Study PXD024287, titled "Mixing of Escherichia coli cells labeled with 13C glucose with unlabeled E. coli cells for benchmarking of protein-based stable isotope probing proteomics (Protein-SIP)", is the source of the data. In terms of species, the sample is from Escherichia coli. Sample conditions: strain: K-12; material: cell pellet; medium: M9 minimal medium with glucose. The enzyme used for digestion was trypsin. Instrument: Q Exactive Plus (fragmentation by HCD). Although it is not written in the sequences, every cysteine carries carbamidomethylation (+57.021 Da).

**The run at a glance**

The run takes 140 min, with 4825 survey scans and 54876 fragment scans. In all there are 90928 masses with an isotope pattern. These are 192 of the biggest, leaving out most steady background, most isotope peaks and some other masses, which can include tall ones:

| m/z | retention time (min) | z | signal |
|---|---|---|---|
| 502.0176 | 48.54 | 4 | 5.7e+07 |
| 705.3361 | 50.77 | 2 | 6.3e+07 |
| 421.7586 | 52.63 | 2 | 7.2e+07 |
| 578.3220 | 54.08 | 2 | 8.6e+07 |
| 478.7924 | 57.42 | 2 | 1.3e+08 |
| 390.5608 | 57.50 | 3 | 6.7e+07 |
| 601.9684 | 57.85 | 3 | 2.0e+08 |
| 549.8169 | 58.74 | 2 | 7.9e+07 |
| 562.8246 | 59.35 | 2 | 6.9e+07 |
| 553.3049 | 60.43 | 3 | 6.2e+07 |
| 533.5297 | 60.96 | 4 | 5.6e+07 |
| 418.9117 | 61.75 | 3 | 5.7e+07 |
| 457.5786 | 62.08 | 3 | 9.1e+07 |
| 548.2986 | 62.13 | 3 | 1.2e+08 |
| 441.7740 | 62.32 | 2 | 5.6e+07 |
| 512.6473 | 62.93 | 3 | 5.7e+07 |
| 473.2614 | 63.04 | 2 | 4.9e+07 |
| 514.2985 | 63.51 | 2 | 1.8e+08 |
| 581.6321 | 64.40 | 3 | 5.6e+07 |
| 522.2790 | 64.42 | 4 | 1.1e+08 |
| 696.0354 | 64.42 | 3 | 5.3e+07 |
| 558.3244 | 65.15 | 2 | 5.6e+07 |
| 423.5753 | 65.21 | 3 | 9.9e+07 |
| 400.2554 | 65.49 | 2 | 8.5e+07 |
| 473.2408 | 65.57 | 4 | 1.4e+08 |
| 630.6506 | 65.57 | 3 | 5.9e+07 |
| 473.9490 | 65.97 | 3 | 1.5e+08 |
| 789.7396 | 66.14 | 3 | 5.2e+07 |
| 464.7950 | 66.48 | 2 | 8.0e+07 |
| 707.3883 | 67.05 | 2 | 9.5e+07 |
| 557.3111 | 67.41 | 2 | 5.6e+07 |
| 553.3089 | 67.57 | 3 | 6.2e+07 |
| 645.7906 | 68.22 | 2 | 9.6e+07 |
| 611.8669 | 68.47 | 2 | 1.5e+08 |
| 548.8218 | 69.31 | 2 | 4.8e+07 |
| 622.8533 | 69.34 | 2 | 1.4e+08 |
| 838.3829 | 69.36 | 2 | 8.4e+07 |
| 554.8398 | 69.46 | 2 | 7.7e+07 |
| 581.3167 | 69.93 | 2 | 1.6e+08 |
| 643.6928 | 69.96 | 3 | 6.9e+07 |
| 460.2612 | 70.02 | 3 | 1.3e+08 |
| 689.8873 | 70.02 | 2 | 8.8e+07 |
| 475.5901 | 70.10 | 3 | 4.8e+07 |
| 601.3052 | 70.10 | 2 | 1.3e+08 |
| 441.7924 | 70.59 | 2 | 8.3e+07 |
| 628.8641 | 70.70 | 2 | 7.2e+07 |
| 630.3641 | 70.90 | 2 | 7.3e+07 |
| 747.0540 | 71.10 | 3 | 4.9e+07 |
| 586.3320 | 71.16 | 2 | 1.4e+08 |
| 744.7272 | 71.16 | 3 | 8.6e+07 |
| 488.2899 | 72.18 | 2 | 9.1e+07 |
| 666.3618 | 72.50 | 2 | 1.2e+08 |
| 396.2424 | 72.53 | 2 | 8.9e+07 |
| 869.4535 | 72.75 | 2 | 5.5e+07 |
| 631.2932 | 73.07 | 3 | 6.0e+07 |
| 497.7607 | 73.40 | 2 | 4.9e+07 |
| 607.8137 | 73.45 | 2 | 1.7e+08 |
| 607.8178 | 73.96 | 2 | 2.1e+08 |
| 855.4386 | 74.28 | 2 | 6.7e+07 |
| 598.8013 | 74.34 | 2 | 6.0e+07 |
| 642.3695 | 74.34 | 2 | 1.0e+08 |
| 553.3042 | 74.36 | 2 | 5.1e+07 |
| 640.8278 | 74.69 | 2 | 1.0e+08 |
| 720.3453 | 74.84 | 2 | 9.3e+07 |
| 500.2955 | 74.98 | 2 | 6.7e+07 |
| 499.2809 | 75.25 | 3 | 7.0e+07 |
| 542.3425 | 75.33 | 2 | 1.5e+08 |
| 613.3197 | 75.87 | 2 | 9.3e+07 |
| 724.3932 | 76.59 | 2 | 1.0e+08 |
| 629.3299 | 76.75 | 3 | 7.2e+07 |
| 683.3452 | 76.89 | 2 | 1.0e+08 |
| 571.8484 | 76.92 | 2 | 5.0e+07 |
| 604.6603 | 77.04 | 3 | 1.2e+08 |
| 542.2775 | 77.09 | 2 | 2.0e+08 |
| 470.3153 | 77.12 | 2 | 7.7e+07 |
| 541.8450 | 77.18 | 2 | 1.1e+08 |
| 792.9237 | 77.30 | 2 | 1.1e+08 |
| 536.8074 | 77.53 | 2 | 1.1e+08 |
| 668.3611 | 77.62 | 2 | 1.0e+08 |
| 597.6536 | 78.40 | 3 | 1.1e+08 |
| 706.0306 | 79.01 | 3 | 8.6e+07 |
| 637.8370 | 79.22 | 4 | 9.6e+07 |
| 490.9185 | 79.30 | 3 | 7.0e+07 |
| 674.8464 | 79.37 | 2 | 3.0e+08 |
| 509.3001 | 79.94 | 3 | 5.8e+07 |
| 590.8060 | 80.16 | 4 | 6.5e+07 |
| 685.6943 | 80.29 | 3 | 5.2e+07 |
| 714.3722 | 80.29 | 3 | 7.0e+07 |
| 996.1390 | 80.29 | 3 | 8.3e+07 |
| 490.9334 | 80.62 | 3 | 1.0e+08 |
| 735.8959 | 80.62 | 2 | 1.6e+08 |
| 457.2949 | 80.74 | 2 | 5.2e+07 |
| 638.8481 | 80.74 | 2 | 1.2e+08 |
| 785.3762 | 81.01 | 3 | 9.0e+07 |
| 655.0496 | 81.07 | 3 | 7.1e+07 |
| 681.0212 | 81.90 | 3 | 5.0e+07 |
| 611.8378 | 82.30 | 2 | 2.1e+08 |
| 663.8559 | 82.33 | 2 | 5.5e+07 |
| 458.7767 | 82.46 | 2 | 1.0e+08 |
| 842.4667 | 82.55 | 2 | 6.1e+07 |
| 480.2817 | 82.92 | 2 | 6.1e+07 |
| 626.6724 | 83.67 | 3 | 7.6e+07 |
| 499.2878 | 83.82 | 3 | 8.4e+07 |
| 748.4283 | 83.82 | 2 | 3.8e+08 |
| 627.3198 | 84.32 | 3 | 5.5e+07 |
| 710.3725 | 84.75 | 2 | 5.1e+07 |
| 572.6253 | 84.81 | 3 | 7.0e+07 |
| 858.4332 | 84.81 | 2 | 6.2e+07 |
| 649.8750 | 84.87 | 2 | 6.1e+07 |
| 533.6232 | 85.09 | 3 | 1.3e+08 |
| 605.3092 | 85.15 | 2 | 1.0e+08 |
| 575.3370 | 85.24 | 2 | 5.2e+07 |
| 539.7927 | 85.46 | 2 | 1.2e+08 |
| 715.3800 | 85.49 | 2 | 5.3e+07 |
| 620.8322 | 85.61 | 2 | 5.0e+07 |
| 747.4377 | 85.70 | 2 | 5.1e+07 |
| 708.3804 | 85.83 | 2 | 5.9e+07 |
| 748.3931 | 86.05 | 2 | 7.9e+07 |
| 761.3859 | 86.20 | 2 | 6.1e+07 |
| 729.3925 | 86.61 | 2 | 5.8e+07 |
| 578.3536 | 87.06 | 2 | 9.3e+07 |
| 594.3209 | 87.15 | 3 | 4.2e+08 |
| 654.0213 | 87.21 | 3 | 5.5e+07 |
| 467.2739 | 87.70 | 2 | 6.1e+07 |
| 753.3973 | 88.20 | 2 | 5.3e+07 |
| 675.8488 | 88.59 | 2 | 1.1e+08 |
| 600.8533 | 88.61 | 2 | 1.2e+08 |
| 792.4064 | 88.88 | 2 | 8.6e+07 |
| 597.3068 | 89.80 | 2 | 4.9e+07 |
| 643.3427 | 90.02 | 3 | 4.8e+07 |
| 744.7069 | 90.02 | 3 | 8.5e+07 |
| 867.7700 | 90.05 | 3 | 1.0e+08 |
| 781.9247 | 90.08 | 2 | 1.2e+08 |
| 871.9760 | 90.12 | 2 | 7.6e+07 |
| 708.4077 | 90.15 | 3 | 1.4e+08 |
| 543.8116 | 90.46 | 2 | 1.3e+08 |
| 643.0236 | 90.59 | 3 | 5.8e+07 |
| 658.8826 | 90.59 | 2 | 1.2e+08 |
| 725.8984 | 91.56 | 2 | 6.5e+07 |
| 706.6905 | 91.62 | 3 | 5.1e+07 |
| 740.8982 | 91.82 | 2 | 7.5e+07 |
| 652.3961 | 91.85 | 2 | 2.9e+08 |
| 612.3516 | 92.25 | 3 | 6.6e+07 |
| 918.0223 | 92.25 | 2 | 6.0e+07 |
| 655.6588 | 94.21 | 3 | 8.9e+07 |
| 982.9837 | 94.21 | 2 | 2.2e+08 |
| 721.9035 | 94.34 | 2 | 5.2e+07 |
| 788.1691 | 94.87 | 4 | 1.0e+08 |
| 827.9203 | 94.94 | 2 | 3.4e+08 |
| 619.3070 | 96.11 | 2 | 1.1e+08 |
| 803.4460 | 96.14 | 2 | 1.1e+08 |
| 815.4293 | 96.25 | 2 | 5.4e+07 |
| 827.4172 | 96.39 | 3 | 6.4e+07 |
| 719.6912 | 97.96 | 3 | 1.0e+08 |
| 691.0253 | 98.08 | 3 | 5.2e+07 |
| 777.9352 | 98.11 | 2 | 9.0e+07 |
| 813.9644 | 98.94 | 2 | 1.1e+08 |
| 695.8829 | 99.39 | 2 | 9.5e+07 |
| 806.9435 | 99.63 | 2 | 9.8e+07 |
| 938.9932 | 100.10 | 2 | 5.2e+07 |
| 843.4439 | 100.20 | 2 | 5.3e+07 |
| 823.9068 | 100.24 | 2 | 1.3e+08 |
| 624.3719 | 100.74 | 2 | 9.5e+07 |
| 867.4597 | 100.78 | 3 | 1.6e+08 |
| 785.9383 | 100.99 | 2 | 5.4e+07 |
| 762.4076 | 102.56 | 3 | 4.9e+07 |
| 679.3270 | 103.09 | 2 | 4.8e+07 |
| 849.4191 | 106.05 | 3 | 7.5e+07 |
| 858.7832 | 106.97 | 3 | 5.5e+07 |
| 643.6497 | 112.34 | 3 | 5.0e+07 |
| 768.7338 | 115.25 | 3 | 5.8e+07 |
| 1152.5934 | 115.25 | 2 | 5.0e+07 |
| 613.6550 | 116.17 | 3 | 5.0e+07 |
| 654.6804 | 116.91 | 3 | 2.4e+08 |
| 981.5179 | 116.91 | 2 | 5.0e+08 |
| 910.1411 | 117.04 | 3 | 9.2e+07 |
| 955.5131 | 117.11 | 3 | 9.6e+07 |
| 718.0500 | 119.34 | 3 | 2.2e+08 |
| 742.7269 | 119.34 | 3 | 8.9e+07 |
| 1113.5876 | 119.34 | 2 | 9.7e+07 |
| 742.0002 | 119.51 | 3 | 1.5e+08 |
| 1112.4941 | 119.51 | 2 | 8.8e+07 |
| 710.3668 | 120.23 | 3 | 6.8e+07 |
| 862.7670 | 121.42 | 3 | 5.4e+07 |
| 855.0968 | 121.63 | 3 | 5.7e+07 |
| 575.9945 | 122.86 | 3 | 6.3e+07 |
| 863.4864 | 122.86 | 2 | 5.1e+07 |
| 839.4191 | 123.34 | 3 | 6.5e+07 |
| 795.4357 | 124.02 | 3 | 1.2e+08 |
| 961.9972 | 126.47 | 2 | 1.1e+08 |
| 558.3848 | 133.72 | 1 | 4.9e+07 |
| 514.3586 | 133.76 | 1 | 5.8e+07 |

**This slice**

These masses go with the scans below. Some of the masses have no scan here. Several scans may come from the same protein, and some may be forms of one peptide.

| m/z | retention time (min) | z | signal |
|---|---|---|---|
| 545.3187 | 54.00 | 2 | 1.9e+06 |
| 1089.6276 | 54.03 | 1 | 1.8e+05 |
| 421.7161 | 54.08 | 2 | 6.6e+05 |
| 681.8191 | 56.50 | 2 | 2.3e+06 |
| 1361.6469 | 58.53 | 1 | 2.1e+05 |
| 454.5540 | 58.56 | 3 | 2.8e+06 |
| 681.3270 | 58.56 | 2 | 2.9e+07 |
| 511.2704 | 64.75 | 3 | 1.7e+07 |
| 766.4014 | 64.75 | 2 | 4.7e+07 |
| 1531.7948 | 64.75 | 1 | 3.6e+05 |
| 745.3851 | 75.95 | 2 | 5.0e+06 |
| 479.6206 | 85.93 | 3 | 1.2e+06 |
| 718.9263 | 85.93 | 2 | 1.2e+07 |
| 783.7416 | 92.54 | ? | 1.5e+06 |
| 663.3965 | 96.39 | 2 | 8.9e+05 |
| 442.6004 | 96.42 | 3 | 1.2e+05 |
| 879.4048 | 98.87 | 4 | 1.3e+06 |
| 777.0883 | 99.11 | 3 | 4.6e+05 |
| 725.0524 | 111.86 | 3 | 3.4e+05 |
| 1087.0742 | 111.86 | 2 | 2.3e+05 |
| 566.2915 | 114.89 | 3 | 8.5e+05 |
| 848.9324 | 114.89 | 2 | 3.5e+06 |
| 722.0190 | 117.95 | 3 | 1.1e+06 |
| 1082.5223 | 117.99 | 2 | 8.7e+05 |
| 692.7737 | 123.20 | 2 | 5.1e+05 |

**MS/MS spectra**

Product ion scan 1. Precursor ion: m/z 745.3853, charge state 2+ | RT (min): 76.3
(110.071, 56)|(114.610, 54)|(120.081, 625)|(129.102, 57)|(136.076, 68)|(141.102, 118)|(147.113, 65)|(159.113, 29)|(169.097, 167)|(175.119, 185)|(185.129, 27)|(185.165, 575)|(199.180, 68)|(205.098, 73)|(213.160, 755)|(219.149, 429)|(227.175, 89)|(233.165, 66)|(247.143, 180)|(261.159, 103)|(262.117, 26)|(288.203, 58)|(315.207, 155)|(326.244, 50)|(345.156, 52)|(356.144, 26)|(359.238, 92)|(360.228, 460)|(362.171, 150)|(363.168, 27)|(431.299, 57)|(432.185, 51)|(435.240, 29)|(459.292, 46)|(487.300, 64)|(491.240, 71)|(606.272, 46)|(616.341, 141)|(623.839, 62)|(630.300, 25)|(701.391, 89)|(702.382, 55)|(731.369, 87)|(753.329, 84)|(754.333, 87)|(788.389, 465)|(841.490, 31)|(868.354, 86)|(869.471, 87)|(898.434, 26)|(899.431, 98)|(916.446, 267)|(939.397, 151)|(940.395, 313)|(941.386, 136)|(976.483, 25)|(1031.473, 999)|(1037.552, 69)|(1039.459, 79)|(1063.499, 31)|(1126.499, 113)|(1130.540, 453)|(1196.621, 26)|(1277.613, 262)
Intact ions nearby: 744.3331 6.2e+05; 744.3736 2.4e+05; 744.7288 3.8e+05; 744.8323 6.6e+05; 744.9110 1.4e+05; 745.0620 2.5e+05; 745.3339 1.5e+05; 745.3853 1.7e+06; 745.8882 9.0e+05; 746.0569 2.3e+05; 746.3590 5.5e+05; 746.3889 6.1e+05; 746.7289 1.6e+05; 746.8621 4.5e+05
Top hit: VLFVDQGDEQALR - high
Source protein: Cystathionine gamma-synthase (metB, P00935)
Fragment annotation:
mz,ion
175.119,y1 +R
288.203,y2 +L
359.238,y3 +A
487.300,y4 +Q
616.341,y5 +E
731.369,y6 +D
788.389,y7 +G
916.446,y8 +Q
1031.473,y9 +D
1130.540,y10 +V
1277.613,y11 +F
213.160,b2 +VL
360.228,b3 +F
459.292,b4 +V
702.382,b6 +DQ
898.434,y8-H2O
630.300,y11-H2O^2
185.165,a2
431.299,a4
185.129,int AL
219.149,int FV-CO
233.165,int LF-CO
247.143,int FV
261.159,int LF
362.171,int FVD
120.081,imm(F)

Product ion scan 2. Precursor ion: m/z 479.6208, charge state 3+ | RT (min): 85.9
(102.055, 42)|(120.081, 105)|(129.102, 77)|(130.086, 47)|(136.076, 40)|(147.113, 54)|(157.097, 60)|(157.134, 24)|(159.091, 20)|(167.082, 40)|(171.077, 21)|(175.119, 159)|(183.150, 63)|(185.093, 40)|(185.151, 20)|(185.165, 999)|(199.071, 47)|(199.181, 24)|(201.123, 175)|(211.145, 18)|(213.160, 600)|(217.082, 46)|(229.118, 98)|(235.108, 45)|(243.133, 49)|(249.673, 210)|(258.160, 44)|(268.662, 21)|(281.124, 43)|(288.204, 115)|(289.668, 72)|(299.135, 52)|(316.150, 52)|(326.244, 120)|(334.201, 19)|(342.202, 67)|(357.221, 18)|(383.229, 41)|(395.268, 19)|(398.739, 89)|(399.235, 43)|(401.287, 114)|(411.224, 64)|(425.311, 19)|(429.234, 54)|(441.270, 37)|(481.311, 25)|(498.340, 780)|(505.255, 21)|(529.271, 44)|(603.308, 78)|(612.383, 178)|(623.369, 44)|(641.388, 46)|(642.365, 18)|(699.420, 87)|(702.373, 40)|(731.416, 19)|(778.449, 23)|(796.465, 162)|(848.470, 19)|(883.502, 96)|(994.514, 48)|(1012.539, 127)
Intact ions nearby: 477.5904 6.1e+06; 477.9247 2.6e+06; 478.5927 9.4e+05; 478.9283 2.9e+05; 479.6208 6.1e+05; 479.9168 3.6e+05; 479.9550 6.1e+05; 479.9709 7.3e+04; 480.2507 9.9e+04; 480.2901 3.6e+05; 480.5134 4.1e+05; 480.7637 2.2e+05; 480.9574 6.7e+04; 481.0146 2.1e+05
Top hit: LVLVESPSNPLLR - high
Source protein: Cystathionine gamma-synthase (metB, P00935)
Fragment annotation:
mz,ion
175.119,y1 +R
288.204,y2 +L
401.287,y3 +L
498.340,y4 +P
249.673,y4^2
612.383,y5 +N
699.420,y6 +S
796.465,y7 +P
398.739,y7^2
883.502,y8 +S
1012.539,y9 +E
213.160,b2 +LV
326.244,b3 +L
425.311,b4 +V
641.388,b6 +ES
481.311,y4-NH3
778.449,y7-H2O
623.369,b6-H2O
185.165,a2
157.097,int SP-CO
167.082,int SP-H2O
183.150,int PL-CO
185.093,int SP
199.071,int ES-H2O
201.123,int VE-CO
211.145,int PL
217.082,int ES
229.118,int VE
281.124,int PSN-H2O
299.135,int PSN
316.150,int VES
342.202,int LVE
429.234,int LVES
441.270,int VLVE
102.055,imm(E)

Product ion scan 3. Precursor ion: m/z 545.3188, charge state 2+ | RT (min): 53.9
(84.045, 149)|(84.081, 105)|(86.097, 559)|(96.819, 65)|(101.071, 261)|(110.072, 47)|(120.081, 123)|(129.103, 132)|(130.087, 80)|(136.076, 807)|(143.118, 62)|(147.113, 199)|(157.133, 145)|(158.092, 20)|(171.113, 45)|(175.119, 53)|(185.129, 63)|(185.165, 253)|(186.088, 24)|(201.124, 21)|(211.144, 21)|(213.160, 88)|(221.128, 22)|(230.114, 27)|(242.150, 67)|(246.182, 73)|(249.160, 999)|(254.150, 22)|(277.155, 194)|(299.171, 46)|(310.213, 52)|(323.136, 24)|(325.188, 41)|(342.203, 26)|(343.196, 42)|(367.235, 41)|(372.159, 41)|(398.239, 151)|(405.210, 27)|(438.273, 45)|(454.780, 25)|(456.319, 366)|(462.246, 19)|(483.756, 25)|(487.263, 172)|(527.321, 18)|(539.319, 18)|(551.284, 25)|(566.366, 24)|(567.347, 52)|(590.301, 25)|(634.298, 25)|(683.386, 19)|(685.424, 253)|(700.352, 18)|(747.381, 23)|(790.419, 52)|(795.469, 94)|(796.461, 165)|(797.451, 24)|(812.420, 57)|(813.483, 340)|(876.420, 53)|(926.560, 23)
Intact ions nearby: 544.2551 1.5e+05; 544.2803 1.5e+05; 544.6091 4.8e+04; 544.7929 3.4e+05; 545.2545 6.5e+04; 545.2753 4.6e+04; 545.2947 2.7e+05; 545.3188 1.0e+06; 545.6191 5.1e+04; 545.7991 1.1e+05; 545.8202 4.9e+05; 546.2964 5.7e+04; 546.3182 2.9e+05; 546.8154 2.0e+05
Top hit: YLQTQPLVK - high
Source protein: Cystathionine gamma-synthase (metB, P00935)
Fragment annotation:
mz,ion
147.113,y1 +K
246.182,y2 +V
456.319,y4 +PL
685.424,y6 +TQ
813.483,y7 +Q
926.560,y8 +L
277.155,b2 +YL
405.210,b3 +Q
129.103,y1-H2O
130.087,y1-NH3
567.347,y5-NH3
795.469,y7-H2O
796.461,y7-NH3
398.239,y7-H2O^2
454.780,y8-H2O^2
249.160,a2
185.165,int LV-CO
211.144,int PL
213.160,int LV
230.114,int QT
242.150,int LQ
310.213,int PLV
325.188,int LQT-H2O
343.196,int LQT
438.273,int QPLV
84.045,imm(Q-NH3)
84.081,imm(K-NH3)
86.097,imm(L/I)
101.071,imm(Q)
136.076,imm(Y)
Apparently also in the isolation window: VAQSLQTWR/2 at m/z 544.79, with b2 171.113, y1 175.119, b3 299.171, y3 462.246, y4 590.301, y6 790.419

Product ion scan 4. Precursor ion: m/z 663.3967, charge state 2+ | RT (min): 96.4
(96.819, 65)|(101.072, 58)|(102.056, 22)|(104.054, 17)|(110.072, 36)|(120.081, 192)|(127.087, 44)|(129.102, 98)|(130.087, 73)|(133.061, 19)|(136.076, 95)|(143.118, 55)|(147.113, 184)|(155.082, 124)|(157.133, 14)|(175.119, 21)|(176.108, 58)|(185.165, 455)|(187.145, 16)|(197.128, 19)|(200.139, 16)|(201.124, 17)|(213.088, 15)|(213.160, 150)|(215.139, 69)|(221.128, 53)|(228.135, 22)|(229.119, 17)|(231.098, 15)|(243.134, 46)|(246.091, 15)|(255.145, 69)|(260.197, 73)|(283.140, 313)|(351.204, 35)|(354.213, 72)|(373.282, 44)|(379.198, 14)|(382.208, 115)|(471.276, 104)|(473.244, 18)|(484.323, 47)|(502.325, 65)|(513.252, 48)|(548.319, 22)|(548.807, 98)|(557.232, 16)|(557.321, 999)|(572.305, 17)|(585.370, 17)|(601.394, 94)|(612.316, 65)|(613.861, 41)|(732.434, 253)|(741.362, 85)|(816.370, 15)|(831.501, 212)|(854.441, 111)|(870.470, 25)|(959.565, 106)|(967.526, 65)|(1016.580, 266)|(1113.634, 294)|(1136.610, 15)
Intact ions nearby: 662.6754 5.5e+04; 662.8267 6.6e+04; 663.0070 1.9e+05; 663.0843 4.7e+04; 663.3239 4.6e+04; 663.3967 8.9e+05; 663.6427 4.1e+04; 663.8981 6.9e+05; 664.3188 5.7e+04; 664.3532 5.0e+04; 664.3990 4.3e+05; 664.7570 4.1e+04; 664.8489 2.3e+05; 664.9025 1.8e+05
Top hit: VLPGQVMVELIK - high
Source protein: UDP-N-acetyl-D-mannosamine dehydrogenase (wecC, P67066)
Fragment annotation:
mz,ion
147.113,y1 +K
260.197,y2 +I
373.282,y3 +L
502.325,y4 +E
601.394,y5 +V
732.434,y6 +M
831.501,y7 +V
959.565,y8 +Q
1016.580,y9 +G
1113.634,y10 +P
557.321,y10^2
613.861,y11^2 +L
213.160,b2 +VL
129.102,y1-H2O
130.087,y1-NH3
471.276,y8-H2O^2
548.319,y10-H2O^2
548.807,y10-NH3^2
185.165,a2
127.087,int PG-CO
155.082,int PG
200.139,int QV-CO
201.124,int VE-CO
215.139,int EL-CO
228.135,int QV
229.119,int VE
243.134,int EL
283.140,int PGQ
382.208,int PGQV
473.244,int MVEL
513.252,int PGQVM
612.316,int PGQVMV
101.072,imm(Q)
102.056,imm(E)
104.054,imm(M)

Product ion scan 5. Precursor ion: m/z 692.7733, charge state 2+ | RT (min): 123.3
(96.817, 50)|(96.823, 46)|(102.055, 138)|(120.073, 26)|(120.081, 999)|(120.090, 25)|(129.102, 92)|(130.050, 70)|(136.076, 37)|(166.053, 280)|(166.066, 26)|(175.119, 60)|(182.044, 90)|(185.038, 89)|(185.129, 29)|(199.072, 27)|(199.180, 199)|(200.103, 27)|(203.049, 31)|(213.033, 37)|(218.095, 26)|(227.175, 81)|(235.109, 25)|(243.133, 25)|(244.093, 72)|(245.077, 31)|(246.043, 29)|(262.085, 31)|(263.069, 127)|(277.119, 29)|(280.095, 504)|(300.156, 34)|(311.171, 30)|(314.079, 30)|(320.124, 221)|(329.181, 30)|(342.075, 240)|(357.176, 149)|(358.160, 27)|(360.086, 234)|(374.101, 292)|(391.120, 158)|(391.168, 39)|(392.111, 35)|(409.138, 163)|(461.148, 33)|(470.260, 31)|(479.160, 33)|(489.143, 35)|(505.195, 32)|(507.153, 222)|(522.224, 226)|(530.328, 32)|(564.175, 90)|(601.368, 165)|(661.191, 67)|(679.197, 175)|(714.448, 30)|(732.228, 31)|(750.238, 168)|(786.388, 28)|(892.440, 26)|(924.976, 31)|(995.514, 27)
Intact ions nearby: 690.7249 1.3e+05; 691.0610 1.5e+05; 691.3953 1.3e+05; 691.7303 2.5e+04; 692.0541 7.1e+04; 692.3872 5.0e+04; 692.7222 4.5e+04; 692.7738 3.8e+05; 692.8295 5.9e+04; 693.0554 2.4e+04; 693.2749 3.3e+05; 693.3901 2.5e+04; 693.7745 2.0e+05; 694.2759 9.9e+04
Top hit: none found

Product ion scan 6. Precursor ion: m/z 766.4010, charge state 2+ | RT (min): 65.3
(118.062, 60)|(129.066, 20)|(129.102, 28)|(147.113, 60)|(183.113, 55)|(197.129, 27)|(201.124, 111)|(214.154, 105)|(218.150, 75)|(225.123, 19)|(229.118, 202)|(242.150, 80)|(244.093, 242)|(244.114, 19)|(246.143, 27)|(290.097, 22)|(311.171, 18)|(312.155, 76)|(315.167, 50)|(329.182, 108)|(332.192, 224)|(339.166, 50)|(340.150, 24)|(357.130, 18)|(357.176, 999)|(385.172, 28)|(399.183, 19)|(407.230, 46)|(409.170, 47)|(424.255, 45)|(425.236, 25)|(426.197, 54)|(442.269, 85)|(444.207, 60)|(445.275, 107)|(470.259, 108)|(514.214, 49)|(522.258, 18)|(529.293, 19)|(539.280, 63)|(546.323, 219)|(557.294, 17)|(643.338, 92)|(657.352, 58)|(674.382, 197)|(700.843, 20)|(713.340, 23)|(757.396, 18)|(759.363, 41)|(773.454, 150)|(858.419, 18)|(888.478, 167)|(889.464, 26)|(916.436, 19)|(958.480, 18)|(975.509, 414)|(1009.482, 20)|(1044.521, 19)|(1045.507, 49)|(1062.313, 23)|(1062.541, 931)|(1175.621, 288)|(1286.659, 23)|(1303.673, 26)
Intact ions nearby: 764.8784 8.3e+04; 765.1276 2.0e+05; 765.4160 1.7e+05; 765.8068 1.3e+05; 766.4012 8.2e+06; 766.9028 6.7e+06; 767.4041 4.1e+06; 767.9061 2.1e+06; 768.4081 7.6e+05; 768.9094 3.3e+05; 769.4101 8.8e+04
Top hit: IDQLSSDVQTLNAK - high
Source protein: Major outer membrane lipoprotein Lpp (lpp, P69778)
Fragment annotation:
mz,ion
147.113,y1 +K
218.150,y2 +A
332.192,y3 +N
445.275,y4 +L
546.323,y5 +T
674.382,y6 +Q
773.454,y7 +V
888.478,y8 +D
975.509,y9 +S
1062.541,y10 +S
1175.621,y11 +L
1303.673,y12 +Q
229.118,b2 +ID
357.176,b3 +Q
470.259,b4 +L
557.294,b5 +S
858.419,b8 +SDV
129.102,y1-H2O
315.167,y3-NH3
529.293,y5-NH3
657.352,y6-NH3
958.480,y9-NH3
1045.507,y10-NH3
1286.659,y12-NH3
643.338,y12-H2O^2
339.166,b3-H2O
340.150,b3-NH3
539.280,b5-H2O
201.124,a2
329.182,a3
757.396,precursor-H2O^2
214.154,int QL-CO
242.150,int QL
244.093,int DQ
290.097,int SSD
444.207,int DQLS

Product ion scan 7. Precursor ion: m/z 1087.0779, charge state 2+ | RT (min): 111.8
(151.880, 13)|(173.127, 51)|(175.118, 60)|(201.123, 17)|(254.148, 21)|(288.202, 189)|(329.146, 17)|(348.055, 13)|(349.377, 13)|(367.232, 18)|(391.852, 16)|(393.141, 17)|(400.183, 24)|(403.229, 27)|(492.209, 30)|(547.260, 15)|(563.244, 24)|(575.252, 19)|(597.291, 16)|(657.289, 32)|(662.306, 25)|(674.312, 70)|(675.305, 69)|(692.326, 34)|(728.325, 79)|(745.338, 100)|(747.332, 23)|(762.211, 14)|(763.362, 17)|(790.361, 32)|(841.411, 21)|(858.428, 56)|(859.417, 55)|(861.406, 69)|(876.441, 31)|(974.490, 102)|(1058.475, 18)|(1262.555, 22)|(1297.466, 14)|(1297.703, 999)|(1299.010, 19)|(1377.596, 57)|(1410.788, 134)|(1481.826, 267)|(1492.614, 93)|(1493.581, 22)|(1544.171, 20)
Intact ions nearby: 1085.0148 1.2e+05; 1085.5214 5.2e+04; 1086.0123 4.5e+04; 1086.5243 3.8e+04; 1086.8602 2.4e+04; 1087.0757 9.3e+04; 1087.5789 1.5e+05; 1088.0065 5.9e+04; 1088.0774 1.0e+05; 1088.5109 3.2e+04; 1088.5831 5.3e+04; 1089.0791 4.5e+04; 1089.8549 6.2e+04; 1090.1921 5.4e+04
Top hit: TVYDNVAIPLIIAGASGDDIR - high
Source protein: Cell division ATP-binding protein FtsE (ftsE, P0A9R9)
Fragment annotation:
mz,ion
175.118,y1 +R
288.202,y2 +I
403.229,y3 +D
662.306,y6 +SGD
790.361,y8 +GA
861.406,y9 +A
974.490,y10 +I
1297.703,y13 +PLI
1410.788,y14 +I
1481.826,y15 +A
201.123,b2 +TV
692.326,b6
763.362,b7 +A
876.441,b8 +I
575.252,b5-H2O
674.312,b6-H2O
675.305,b6-NH3
745.338,b7-H2O
858.428,b8-H2O
859.417,b8-NH3
173.127,a2
329.146,int DNV
393.141,int YDN
400.183,int DNVA
492.209,int VYDN

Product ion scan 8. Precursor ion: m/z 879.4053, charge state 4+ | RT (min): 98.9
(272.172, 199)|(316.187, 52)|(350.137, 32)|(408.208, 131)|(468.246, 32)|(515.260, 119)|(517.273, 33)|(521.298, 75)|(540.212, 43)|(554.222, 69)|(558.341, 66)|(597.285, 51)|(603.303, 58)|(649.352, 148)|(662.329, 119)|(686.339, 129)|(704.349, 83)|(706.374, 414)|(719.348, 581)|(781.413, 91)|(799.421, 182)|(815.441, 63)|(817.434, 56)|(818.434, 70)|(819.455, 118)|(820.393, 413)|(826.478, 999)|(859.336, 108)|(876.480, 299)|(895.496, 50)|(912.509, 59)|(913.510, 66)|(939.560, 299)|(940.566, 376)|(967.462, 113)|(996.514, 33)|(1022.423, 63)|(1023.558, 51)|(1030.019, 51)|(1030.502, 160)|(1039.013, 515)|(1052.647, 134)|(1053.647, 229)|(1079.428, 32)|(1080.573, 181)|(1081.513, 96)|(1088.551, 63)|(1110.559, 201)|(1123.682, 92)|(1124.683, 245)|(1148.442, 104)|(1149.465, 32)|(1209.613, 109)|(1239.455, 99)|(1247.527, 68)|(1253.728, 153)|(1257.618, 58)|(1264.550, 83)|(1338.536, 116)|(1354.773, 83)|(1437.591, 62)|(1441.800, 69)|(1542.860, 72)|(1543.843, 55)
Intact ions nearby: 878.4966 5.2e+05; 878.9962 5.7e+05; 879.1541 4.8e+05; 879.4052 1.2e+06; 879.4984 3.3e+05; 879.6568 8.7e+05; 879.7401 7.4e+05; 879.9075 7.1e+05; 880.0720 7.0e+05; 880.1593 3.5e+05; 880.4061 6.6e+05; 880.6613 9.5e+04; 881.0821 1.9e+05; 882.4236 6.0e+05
Top hit: SGLNDDEQYGCVVPPIHLSSTYNFTGFNEPR selected as M+1 - fairly high
Source protein: Cystathionine gamma-synthase (metB, P00935)
Fragment annotation:
mz,ion
272.172,y2 +PR
515.260,y4 +NE
662.329,y5 +F
719.348,y6 +G
820.393,y7 +T
967.462,y8 +F
1081.513,y9 +N
1039.013,y18^2
1088.551,y19^2 +V
859.336,b8
1022.423,b9 +Y
1079.428,b10 +G
1239.455,b11 +C
1338.536,b12 +V
1437.591,b13 +V
1030.019,y18-H2O^2
1030.502,y18-NH3^2
558.341,int PPIHL

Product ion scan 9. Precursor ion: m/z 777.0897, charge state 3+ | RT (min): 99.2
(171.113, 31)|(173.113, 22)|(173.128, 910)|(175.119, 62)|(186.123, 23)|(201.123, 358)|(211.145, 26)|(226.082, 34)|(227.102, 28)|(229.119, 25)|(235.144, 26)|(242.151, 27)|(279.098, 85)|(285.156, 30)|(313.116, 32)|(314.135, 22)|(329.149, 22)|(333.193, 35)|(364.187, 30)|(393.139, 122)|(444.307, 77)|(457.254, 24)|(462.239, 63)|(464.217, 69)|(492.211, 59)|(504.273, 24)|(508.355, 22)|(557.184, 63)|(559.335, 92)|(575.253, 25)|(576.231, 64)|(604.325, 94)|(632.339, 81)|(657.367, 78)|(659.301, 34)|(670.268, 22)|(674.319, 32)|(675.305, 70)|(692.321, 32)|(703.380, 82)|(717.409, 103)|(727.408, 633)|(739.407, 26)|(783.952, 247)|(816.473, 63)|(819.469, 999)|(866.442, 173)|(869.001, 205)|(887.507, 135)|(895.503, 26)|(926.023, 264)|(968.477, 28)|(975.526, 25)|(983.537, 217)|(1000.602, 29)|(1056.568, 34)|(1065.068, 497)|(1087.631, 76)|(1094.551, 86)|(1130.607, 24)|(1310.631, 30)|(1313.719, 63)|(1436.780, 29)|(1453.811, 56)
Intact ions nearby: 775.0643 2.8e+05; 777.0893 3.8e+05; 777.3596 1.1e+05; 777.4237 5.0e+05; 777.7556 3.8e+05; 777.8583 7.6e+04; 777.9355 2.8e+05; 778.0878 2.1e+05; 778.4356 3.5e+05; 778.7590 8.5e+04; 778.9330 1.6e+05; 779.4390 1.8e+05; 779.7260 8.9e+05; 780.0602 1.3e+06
Against scan 7, this peptide measures about 156.11 Da heavier. Shared peaks include that scan's b2, b6 and y1. Shifted by that mass: scan 7's y2 to 444.307 (y3 here), y3 to 559.335 (y4 here), y13 to 1453.811 (y14 here).
Top hit: TVYDNVAIPLIIAGASGDDIRR - high
Source protein: Cell division ATP-binding protein FtsE (ftsE, P0A9R9)
Fragment annotation:
mz,ion
175.119,y1 +R
444.307,y3 +IR
559.335,y4 +D
1453.811,y14
727.408,y14^2
783.952,y15^2 +I
819.469,y16^2 +A
869.001,y17^2 +V
926.023,y18^2 +N
983.537,y19^2 +D
1065.068,y20^2 +Y
201.123,b2 +TV
364.187,b3 +Y
692.321,b6 +DNV
1436.780,y14-NH3
1056.568,y20-NH3^2
576.231,b5-NH3
674.319,b6-H2O
675.305,b6-NH3
173.128,a2
211.145,int IP
229.119,int DI
279.098,int YD
285.156,int NVA
393.139,int YDN
492.211,int VYDN
Apparently also in the isolation window: VAAPESLAVLFNPAR/2 at m/z 777.94, with b2 171.113, b3 242.151, y4 457.254, y7 816.473, y8 887.507, y10 1087.631, y12 1313.719

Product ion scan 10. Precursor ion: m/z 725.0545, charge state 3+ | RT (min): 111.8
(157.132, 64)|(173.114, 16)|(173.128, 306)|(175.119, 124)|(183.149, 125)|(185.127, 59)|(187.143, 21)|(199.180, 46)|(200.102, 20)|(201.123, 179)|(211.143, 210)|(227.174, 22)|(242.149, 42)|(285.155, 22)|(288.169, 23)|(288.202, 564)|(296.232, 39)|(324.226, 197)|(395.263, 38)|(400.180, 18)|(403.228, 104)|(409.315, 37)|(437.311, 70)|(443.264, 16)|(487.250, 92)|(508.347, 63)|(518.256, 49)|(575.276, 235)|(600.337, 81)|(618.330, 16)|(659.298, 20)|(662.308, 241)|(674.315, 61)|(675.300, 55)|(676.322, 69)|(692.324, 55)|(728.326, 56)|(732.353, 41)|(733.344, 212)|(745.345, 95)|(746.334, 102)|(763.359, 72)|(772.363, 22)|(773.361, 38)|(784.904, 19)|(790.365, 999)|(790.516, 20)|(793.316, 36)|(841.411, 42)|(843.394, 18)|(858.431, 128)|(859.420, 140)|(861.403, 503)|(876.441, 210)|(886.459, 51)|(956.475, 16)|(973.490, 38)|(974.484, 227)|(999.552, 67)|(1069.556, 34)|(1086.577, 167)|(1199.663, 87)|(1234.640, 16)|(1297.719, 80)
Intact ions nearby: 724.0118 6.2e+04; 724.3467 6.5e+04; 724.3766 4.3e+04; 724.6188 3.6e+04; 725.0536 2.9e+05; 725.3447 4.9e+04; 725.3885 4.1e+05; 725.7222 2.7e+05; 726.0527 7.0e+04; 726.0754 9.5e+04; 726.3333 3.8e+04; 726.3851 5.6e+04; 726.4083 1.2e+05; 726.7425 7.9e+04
Same neutral mass as scan 7, in a different charge state and at about the same time. Shared peaks include scan 7's b8, y1, y2, y3, y6, y8, y9 and y10.
Top hit: TVYDNVAIPLIIAGASGDDIR - high
Source protein: Cell division ATP-binding protein FtsE (ftsE, P0A9R9)
Fragment annotation:
mz,ion
175.119,y1 +R
288.202,y2 +I
403.228,y3 +D
518.256,y4 +D
575.276,y5 +G
662.308,y6 +S
733.344,y7 +A
790.365,y8 +G
861.403,y9 +A
974.484,y10 +I
201.123,b2 +TV
692.324,b6
763.359,b7 +A
876.441,b8 +I
973.490,b9 +P
1086.577,b10 +L
1199.663,b11 +I
843.394,y9-H2O
674.315,b6-H2O
675.300,b6-NH3
745.345,b7-H2O
746.334,b7-NH3
858.431,b8-H2O
859.420,b8-NH3
956.475,b9-NH3
1069.556,b10-NH3
173.128,a2
157.132,int AI-CO
183.149,int IP-CO
185.127,int AI
199.180,int LI-CO
200.102,int AGA
211.143,int IP
227.174,int LI
242.149,int IAG
285.155,int NVA
324.226,int IPL
395.263,int AIPL
400.180,int DNVA
437.311,int IPLI
508.347,int PLIIA

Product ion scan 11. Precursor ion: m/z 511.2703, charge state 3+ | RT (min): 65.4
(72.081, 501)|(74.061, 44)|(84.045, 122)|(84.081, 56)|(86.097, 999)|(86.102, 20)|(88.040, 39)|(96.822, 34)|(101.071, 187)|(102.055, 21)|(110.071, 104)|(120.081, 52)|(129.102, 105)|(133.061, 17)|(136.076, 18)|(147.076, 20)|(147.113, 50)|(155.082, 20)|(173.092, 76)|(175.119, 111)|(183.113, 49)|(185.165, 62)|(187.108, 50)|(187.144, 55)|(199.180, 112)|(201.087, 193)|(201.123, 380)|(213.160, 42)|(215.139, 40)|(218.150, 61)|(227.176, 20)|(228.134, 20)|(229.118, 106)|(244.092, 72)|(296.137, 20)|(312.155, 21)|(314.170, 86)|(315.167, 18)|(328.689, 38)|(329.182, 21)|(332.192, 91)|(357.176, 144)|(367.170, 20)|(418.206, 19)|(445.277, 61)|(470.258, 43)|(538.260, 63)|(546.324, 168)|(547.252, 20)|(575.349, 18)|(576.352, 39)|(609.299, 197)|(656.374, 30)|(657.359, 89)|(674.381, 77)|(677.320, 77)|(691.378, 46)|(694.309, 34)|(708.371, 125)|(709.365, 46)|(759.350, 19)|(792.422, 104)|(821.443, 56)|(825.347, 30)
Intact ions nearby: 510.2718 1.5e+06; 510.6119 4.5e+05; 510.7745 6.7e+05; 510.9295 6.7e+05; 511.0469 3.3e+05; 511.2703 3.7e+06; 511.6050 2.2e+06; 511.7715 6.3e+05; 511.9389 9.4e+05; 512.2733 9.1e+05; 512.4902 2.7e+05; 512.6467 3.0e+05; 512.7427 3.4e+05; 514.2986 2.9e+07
Same neutral mass as scan 6, in a different charge state and at about the same time. Recurring here: scan 6's b3, b4, y1, y2, y3, y4, y5 and y6.
Top hit: IDQLSSDVQTLNAK - high
Source protein: Major outer membrane lipoprotein Lpp (lpp, P69778)
Fragment annotation:
mz,ion
147.113,y1 +K
74.061,y1^2
218.150,y2 +A
332.192,y3 +N
445.277,y4 +L
546.324,y5 +T
674.381,y6 +Q
229.118,b2 +ID
357.176,b3 +Q
470.258,b4 +L
759.350,b7 +SSD
129.102,y1-H2O
315.167,y3-NH3
656.374,y6-H2O
657.359,y6-NH3
328.689,y6-H2O^2
201.123,a2
329.182,a3
187.144,int TL-CO
215.139,int TL
228.134,int VQ
244.092,int DQ
72.081,imm(V)
84.045,imm(Q-NH3)
84.081,imm(K-NH3)
86.097,imm(L/I)
88.040,imm(D)
101.071,imm(Q)

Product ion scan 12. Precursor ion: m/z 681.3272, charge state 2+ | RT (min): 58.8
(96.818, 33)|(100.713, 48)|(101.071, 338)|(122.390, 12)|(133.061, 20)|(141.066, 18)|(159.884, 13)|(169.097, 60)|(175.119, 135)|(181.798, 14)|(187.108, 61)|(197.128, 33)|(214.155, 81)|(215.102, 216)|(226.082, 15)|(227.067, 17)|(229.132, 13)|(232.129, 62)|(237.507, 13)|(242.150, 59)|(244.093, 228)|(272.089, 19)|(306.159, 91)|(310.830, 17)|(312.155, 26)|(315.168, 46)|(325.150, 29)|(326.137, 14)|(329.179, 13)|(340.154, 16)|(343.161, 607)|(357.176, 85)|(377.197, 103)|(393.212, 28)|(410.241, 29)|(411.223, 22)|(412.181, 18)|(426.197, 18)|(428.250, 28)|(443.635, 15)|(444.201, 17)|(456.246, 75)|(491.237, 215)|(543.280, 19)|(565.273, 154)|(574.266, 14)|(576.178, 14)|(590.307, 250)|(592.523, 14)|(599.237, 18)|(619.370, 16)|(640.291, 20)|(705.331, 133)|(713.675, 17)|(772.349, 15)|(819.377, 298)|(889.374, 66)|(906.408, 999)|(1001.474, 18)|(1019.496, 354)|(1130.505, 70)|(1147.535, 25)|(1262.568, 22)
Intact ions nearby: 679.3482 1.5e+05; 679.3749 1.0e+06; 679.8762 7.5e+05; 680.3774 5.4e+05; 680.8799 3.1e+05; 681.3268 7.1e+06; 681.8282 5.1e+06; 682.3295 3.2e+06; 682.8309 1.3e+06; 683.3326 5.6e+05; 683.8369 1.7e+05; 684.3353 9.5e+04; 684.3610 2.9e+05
Top hit: VDQLSNDVNAMR - high
Source protein: Major outer membrane lipoprotein Lpp (lpp, P69778)
Fragment annotation:
mz,ion
175.119,y1 +R
306.159,y2 +M
377.197,y3 +A
491.237,y4 +N
590.307,y5 +V
705.331,y6 +D
819.377,y7 +N
906.408,y8 +S
1019.496,y9 +L
1262.568,y11 +DQ
215.102,b2 +VD
343.161,b3 +Q
456.246,b4 +L
543.280,b5 +S
772.349,b7 +ND
889.374,y8-NH3
1001.474,y9-H2O
565.273,y10-H2O^2
325.150,b3-H2O
326.137,b3-NH3
640.291,b6-NH3
187.108,a2
315.168,a3
428.250,a4
214.155,int QL-CO
242.150,int QL
244.093,int DQ
329.179,int QLS
357.176,int DQL
101.071,imm(Q)

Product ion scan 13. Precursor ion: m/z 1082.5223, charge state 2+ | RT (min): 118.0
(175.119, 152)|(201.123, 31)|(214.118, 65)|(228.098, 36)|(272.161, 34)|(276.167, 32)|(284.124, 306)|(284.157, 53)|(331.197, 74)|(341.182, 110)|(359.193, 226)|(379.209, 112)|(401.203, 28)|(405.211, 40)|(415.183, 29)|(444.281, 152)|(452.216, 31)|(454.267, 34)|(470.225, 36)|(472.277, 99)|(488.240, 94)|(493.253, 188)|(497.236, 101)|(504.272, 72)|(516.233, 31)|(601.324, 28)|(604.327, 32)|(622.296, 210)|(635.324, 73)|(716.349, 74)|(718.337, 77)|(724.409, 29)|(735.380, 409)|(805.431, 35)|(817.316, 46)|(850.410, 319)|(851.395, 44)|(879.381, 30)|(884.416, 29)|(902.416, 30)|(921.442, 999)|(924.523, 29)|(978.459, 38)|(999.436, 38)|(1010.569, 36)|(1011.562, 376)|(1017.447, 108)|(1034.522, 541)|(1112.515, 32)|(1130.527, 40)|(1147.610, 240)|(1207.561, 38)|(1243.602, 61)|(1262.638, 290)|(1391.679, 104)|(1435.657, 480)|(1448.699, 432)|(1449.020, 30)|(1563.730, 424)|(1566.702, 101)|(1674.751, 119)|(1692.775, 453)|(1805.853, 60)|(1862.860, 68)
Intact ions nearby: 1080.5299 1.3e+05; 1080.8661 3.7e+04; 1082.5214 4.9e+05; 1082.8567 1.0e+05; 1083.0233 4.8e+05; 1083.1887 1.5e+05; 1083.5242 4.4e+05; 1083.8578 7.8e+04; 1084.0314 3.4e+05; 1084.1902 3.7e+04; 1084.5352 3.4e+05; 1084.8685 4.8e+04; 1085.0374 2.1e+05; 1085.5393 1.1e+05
Top hit: ISTGIEDGEDLIADLENGFR - high
Source protein: Cystathionine gamma-synthase (metB, P00935)
Fragment annotation:
mz,ion
175.119,y1 +R
379.209,y3 +GF
493.253,y4 +N
622.296,y5 +E
735.380,y6 +L
850.410,y7 +D
921.442,y8 +A
1034.522,y9 +I
1147.610,y10 +L
1262.638,y11 +D
1391.679,y12 +E
1448.699,y13 +G
1563.730,y14 +D
1692.775,y15 +E
1805.853,y16 +I
1862.860,y17 +G
201.123,b2 +IS
359.193,b4 +TG
472.277,b5 +I
601.324,b6 +E
716.349,b7 +D
902.416,b9 +GE
1017.447,b10 +D
1130.527,b11 +L
1243.602,b12 +I
1674.751,y15-H2O
284.157,b3-H2O
341.182,b4-H2O
454.267,b5-H2O
999.436,b10-H2O
1112.515,b11-H2O
331.197,a4
444.281,a5
272.161,int TGI
401.203,int TGIE
415.183,int GIED

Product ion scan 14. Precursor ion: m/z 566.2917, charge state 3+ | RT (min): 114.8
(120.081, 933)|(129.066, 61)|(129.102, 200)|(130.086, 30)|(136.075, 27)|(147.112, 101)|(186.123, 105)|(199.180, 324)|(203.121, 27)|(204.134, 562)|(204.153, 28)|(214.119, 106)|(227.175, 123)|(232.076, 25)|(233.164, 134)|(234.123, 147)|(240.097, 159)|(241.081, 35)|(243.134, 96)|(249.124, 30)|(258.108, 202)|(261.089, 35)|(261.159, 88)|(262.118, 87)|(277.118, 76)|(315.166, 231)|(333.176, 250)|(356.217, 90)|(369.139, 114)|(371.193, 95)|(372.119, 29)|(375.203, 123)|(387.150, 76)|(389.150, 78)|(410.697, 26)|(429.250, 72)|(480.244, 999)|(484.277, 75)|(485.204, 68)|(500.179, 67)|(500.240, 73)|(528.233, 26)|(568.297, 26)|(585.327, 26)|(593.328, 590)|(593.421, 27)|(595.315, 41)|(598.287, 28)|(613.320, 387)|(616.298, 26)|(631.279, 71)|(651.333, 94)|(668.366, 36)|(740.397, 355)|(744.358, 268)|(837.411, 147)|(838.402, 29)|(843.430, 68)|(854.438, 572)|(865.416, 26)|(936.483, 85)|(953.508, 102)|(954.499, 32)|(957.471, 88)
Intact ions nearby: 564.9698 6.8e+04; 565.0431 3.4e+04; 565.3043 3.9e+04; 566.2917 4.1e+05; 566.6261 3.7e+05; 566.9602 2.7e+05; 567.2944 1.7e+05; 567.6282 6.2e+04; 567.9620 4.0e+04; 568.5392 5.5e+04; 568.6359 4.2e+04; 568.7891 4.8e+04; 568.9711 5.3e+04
Top hit: LLEQEMVNFLFEGK - high
Source protein: Probable Fe(2+)-trafficking protein (yggX, P0A8P4)
Fragment annotation:
mz,ion
147.112,y1 +K
204.134,y2 +G
333.176,y3 +E
480.244,y4 +F
593.328,y5 +L
740.397,y6 +F
854.438,y7 +N
953.508,y8 +V
227.175,b2 +LL
356.217,b3 +E
484.277,b4 +Q
613.320,b5 +E
744.358,b6 +M
843.430,b7 +V
957.471,b8 +N
129.102,y1-H2O
130.086,y1-NH3
186.123,y2-H2O
315.166,y3-H2O
837.411,y7-NH3
936.483,y8-NH3
199.180,a2
585.327,a5
214.119,int VN
233.164,int FL-CO
234.123,int NF-CO
240.097,int EQ-H2O
243.134,int LE
249.124,int FE-CO
258.108,int EQ
261.089,int EM
261.159,int FL
262.118,int NF
277.118,int FE
369.139,int EQE-H2O
371.193,int LEQ
375.203,int NFL
387.150,int EQE
389.150,int QEM
120.081,imm(F)

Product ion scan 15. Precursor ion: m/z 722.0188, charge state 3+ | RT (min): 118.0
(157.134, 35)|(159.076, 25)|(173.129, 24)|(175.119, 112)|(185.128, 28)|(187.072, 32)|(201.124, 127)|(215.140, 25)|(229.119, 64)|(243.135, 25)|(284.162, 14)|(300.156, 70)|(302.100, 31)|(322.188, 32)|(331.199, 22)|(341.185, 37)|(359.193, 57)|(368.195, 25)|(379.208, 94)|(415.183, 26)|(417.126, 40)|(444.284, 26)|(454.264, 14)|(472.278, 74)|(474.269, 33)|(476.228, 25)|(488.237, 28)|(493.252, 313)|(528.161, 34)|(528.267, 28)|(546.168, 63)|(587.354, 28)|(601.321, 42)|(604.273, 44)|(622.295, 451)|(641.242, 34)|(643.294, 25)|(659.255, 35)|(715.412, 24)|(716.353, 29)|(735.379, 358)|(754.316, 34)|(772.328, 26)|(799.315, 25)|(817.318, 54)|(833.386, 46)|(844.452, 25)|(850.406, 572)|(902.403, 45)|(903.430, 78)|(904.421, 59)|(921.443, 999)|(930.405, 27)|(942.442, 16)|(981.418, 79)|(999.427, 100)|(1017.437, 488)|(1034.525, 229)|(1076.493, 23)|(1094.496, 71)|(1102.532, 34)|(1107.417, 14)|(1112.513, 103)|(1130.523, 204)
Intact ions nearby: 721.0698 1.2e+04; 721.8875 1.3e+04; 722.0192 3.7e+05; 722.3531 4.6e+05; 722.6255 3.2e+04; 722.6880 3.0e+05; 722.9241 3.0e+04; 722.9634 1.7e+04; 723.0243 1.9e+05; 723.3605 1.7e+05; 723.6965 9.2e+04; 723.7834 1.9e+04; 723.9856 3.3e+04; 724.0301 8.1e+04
The same neutral mass as scan 13, at another charge and at about the same time. Shared peaks include that scan's y1, y3, y4, y5, y6, y7, y8 and y9.
Top hit: ISTGIEDGEDLIADLENGFR - high
Source protein: Cystathionine gamma-synthase (metB, P00935)
Fragment annotation:
mz,ion
175.119,y1 +R
322.188,y2 +F
379.208,y3 +G
493.252,y4 +N
622.295,y5 +E
735.379,y6 +L
368.195,y6^2
850.406,y7 +D
921.443,y8 +A
1034.525,y9 +I
903.430,y16^2
201.124,b2 +IS
359.193,b4 +TG
472.278,b5 +I
601.321,b6 +E
716.353,b7 +D
902.403,b9 +GE
1017.437,b10 +D
1130.523,b11 +L
476.228,y4-NH3
833.386,y7-NH3
904.421,y8-NH3
284.162,b3-H2O
341.185,b4-H2O
454.264,b5-H2O
999.427,b10-H2O
1112.513,b11-H2O
173.129,a2
331.199,a4
444.284,a5
1102.532,a11
157.134,int IA-CO
159.076,int TG
185.128,int IA
187.072,int GE
215.140,int IE-CO
229.119,int DL
243.135,int IE
300.156,int GIE
302.100,int EDG
415.183,int GIED
417.126,int DGED

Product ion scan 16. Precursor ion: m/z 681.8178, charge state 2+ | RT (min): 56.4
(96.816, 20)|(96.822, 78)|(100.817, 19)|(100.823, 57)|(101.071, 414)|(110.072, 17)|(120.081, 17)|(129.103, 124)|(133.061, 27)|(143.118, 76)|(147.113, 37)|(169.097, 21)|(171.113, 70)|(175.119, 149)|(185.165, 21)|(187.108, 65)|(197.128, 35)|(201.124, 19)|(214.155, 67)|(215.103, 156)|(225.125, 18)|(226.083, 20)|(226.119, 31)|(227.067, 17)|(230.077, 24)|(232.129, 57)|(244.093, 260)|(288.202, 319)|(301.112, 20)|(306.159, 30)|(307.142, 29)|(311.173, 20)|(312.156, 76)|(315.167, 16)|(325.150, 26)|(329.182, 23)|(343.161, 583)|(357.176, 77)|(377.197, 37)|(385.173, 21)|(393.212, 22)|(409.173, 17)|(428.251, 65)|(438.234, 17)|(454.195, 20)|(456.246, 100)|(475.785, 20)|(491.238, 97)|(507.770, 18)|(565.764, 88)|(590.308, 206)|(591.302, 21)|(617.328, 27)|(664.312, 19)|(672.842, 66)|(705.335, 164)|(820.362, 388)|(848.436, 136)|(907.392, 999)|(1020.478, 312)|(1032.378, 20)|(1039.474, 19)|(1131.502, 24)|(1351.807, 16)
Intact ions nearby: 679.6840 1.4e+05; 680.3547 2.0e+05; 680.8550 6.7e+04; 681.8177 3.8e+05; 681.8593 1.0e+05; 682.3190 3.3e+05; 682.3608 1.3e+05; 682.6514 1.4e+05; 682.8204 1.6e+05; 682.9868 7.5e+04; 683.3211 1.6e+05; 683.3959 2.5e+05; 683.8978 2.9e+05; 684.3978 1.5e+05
Against scan 12, the neutral mass is about 0.98 Da heavier. Shared peaks include that scan's b3, b4, y1, y2, y3, y4, y5 and y6. Moved by the same mass: scan 12's y7 to 820.362, y8 to 907.392, y9 to 1020.478.
Top hit: VDQLSN[+0.9840]DVNAMR - high
Source protein: Major outer membrane lipoprotein Lpp (lpp, P69778)
Fragment annotation:
mz,ion
175.119,y1 +R
306.159,y2 +M
377.197,y3 +A
491.238,y4 +N
590.308,y5 +V
705.335,y6 +D
820.362,y7 +N[+0.9840]
907.392,y8 +S
1020.478,y9 +L
215.103,b2 +VD
343.161,b3 +Q
456.246,b4 +L
1131.502,y10-NH3
565.764,y10-H2O^2
325.150,b3-H2O
438.234,b4-H2O
1039.474,b10-H2O
187.108,a2
315.167,a3
428.251,a4
201.124,int LS
244.093,int DQ
311.173,int QLS-H2O
329.182,int QLS
357.176,int DQL
101.071,imm(Q)

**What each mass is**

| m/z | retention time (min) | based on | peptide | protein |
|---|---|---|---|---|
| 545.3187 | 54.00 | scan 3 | YLQTQPLVK | metB |
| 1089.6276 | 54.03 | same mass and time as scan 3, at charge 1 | YLQTQPLVK | metB |
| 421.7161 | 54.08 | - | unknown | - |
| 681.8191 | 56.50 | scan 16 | VDQLSN[+0.9840]DVNAMR | lpp |
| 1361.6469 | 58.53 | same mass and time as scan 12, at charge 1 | VDQLSNDVNAMR | lpp |
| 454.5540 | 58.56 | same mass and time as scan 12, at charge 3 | VDQLSNDVNAMR | lpp |
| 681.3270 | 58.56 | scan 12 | VDQLSNDVNAMR | lpp |
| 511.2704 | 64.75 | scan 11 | IDQLSSDVQTLNAK | lpp |
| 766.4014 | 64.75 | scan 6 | IDQLSSDVQTLNAK | lpp |
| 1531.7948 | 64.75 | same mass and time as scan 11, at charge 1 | IDQLSSDVQTLNAK | lpp |
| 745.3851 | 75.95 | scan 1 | VLFVDQGDEQALR | metB |
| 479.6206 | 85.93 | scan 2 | LVLVESPSNPLLR | metB |
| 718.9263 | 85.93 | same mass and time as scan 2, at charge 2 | LVLVESPSNPLLR | metB |
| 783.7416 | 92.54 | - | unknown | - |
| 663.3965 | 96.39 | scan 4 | VLPGQVMVELIK | wecC |
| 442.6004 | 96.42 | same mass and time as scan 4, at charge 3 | VLPGQVMVELIK | wecC |
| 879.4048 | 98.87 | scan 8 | SGLNDDEQYGCVVPPIHLSSTYNFTGFNEPR selected as M+1 | metB |
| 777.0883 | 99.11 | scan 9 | TVYDNVAIPLIIAGASGDDIRR | ftsE |
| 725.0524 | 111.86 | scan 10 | TVYDNVAIPLIIAGASGDDIR | ftsE |
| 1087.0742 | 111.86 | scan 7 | TVYDNVAIPLIIAGASGDDIR | ftsE |
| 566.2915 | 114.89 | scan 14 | LLEQEMVNFLFEGK | yggX |
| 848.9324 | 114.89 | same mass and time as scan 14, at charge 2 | LLEQEMVNFLFEGK | yggX |
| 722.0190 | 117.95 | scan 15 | ISTGIEDGEDLIADLENGFR | metB |
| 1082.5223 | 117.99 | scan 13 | ISTGIEDGEDLIADLENGFR | metB |
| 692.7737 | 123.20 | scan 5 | unknown | - |

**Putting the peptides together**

- Scans 1, 2, 3, 8, 13 and 15: 5 peptides of Cystathionine gamma-synthase (metB, P00935). These scans cover residues 12-42, 119-131, 140-152, 265-273 and 362-381 of its 386 residues.
- Scans 6, 11, 12 and 16: 2 peptides of Major outer membrane lipoprotein Lpp (lpp, P69778). These scans cover residues 27-52 of its 78 residues.
- Scans 7, 9 and 10: 2 peptides of Cell division ATP-binding protein FtsE (ftsE, P0A9R9). These scans cover residues 95-116 of its 222 residues.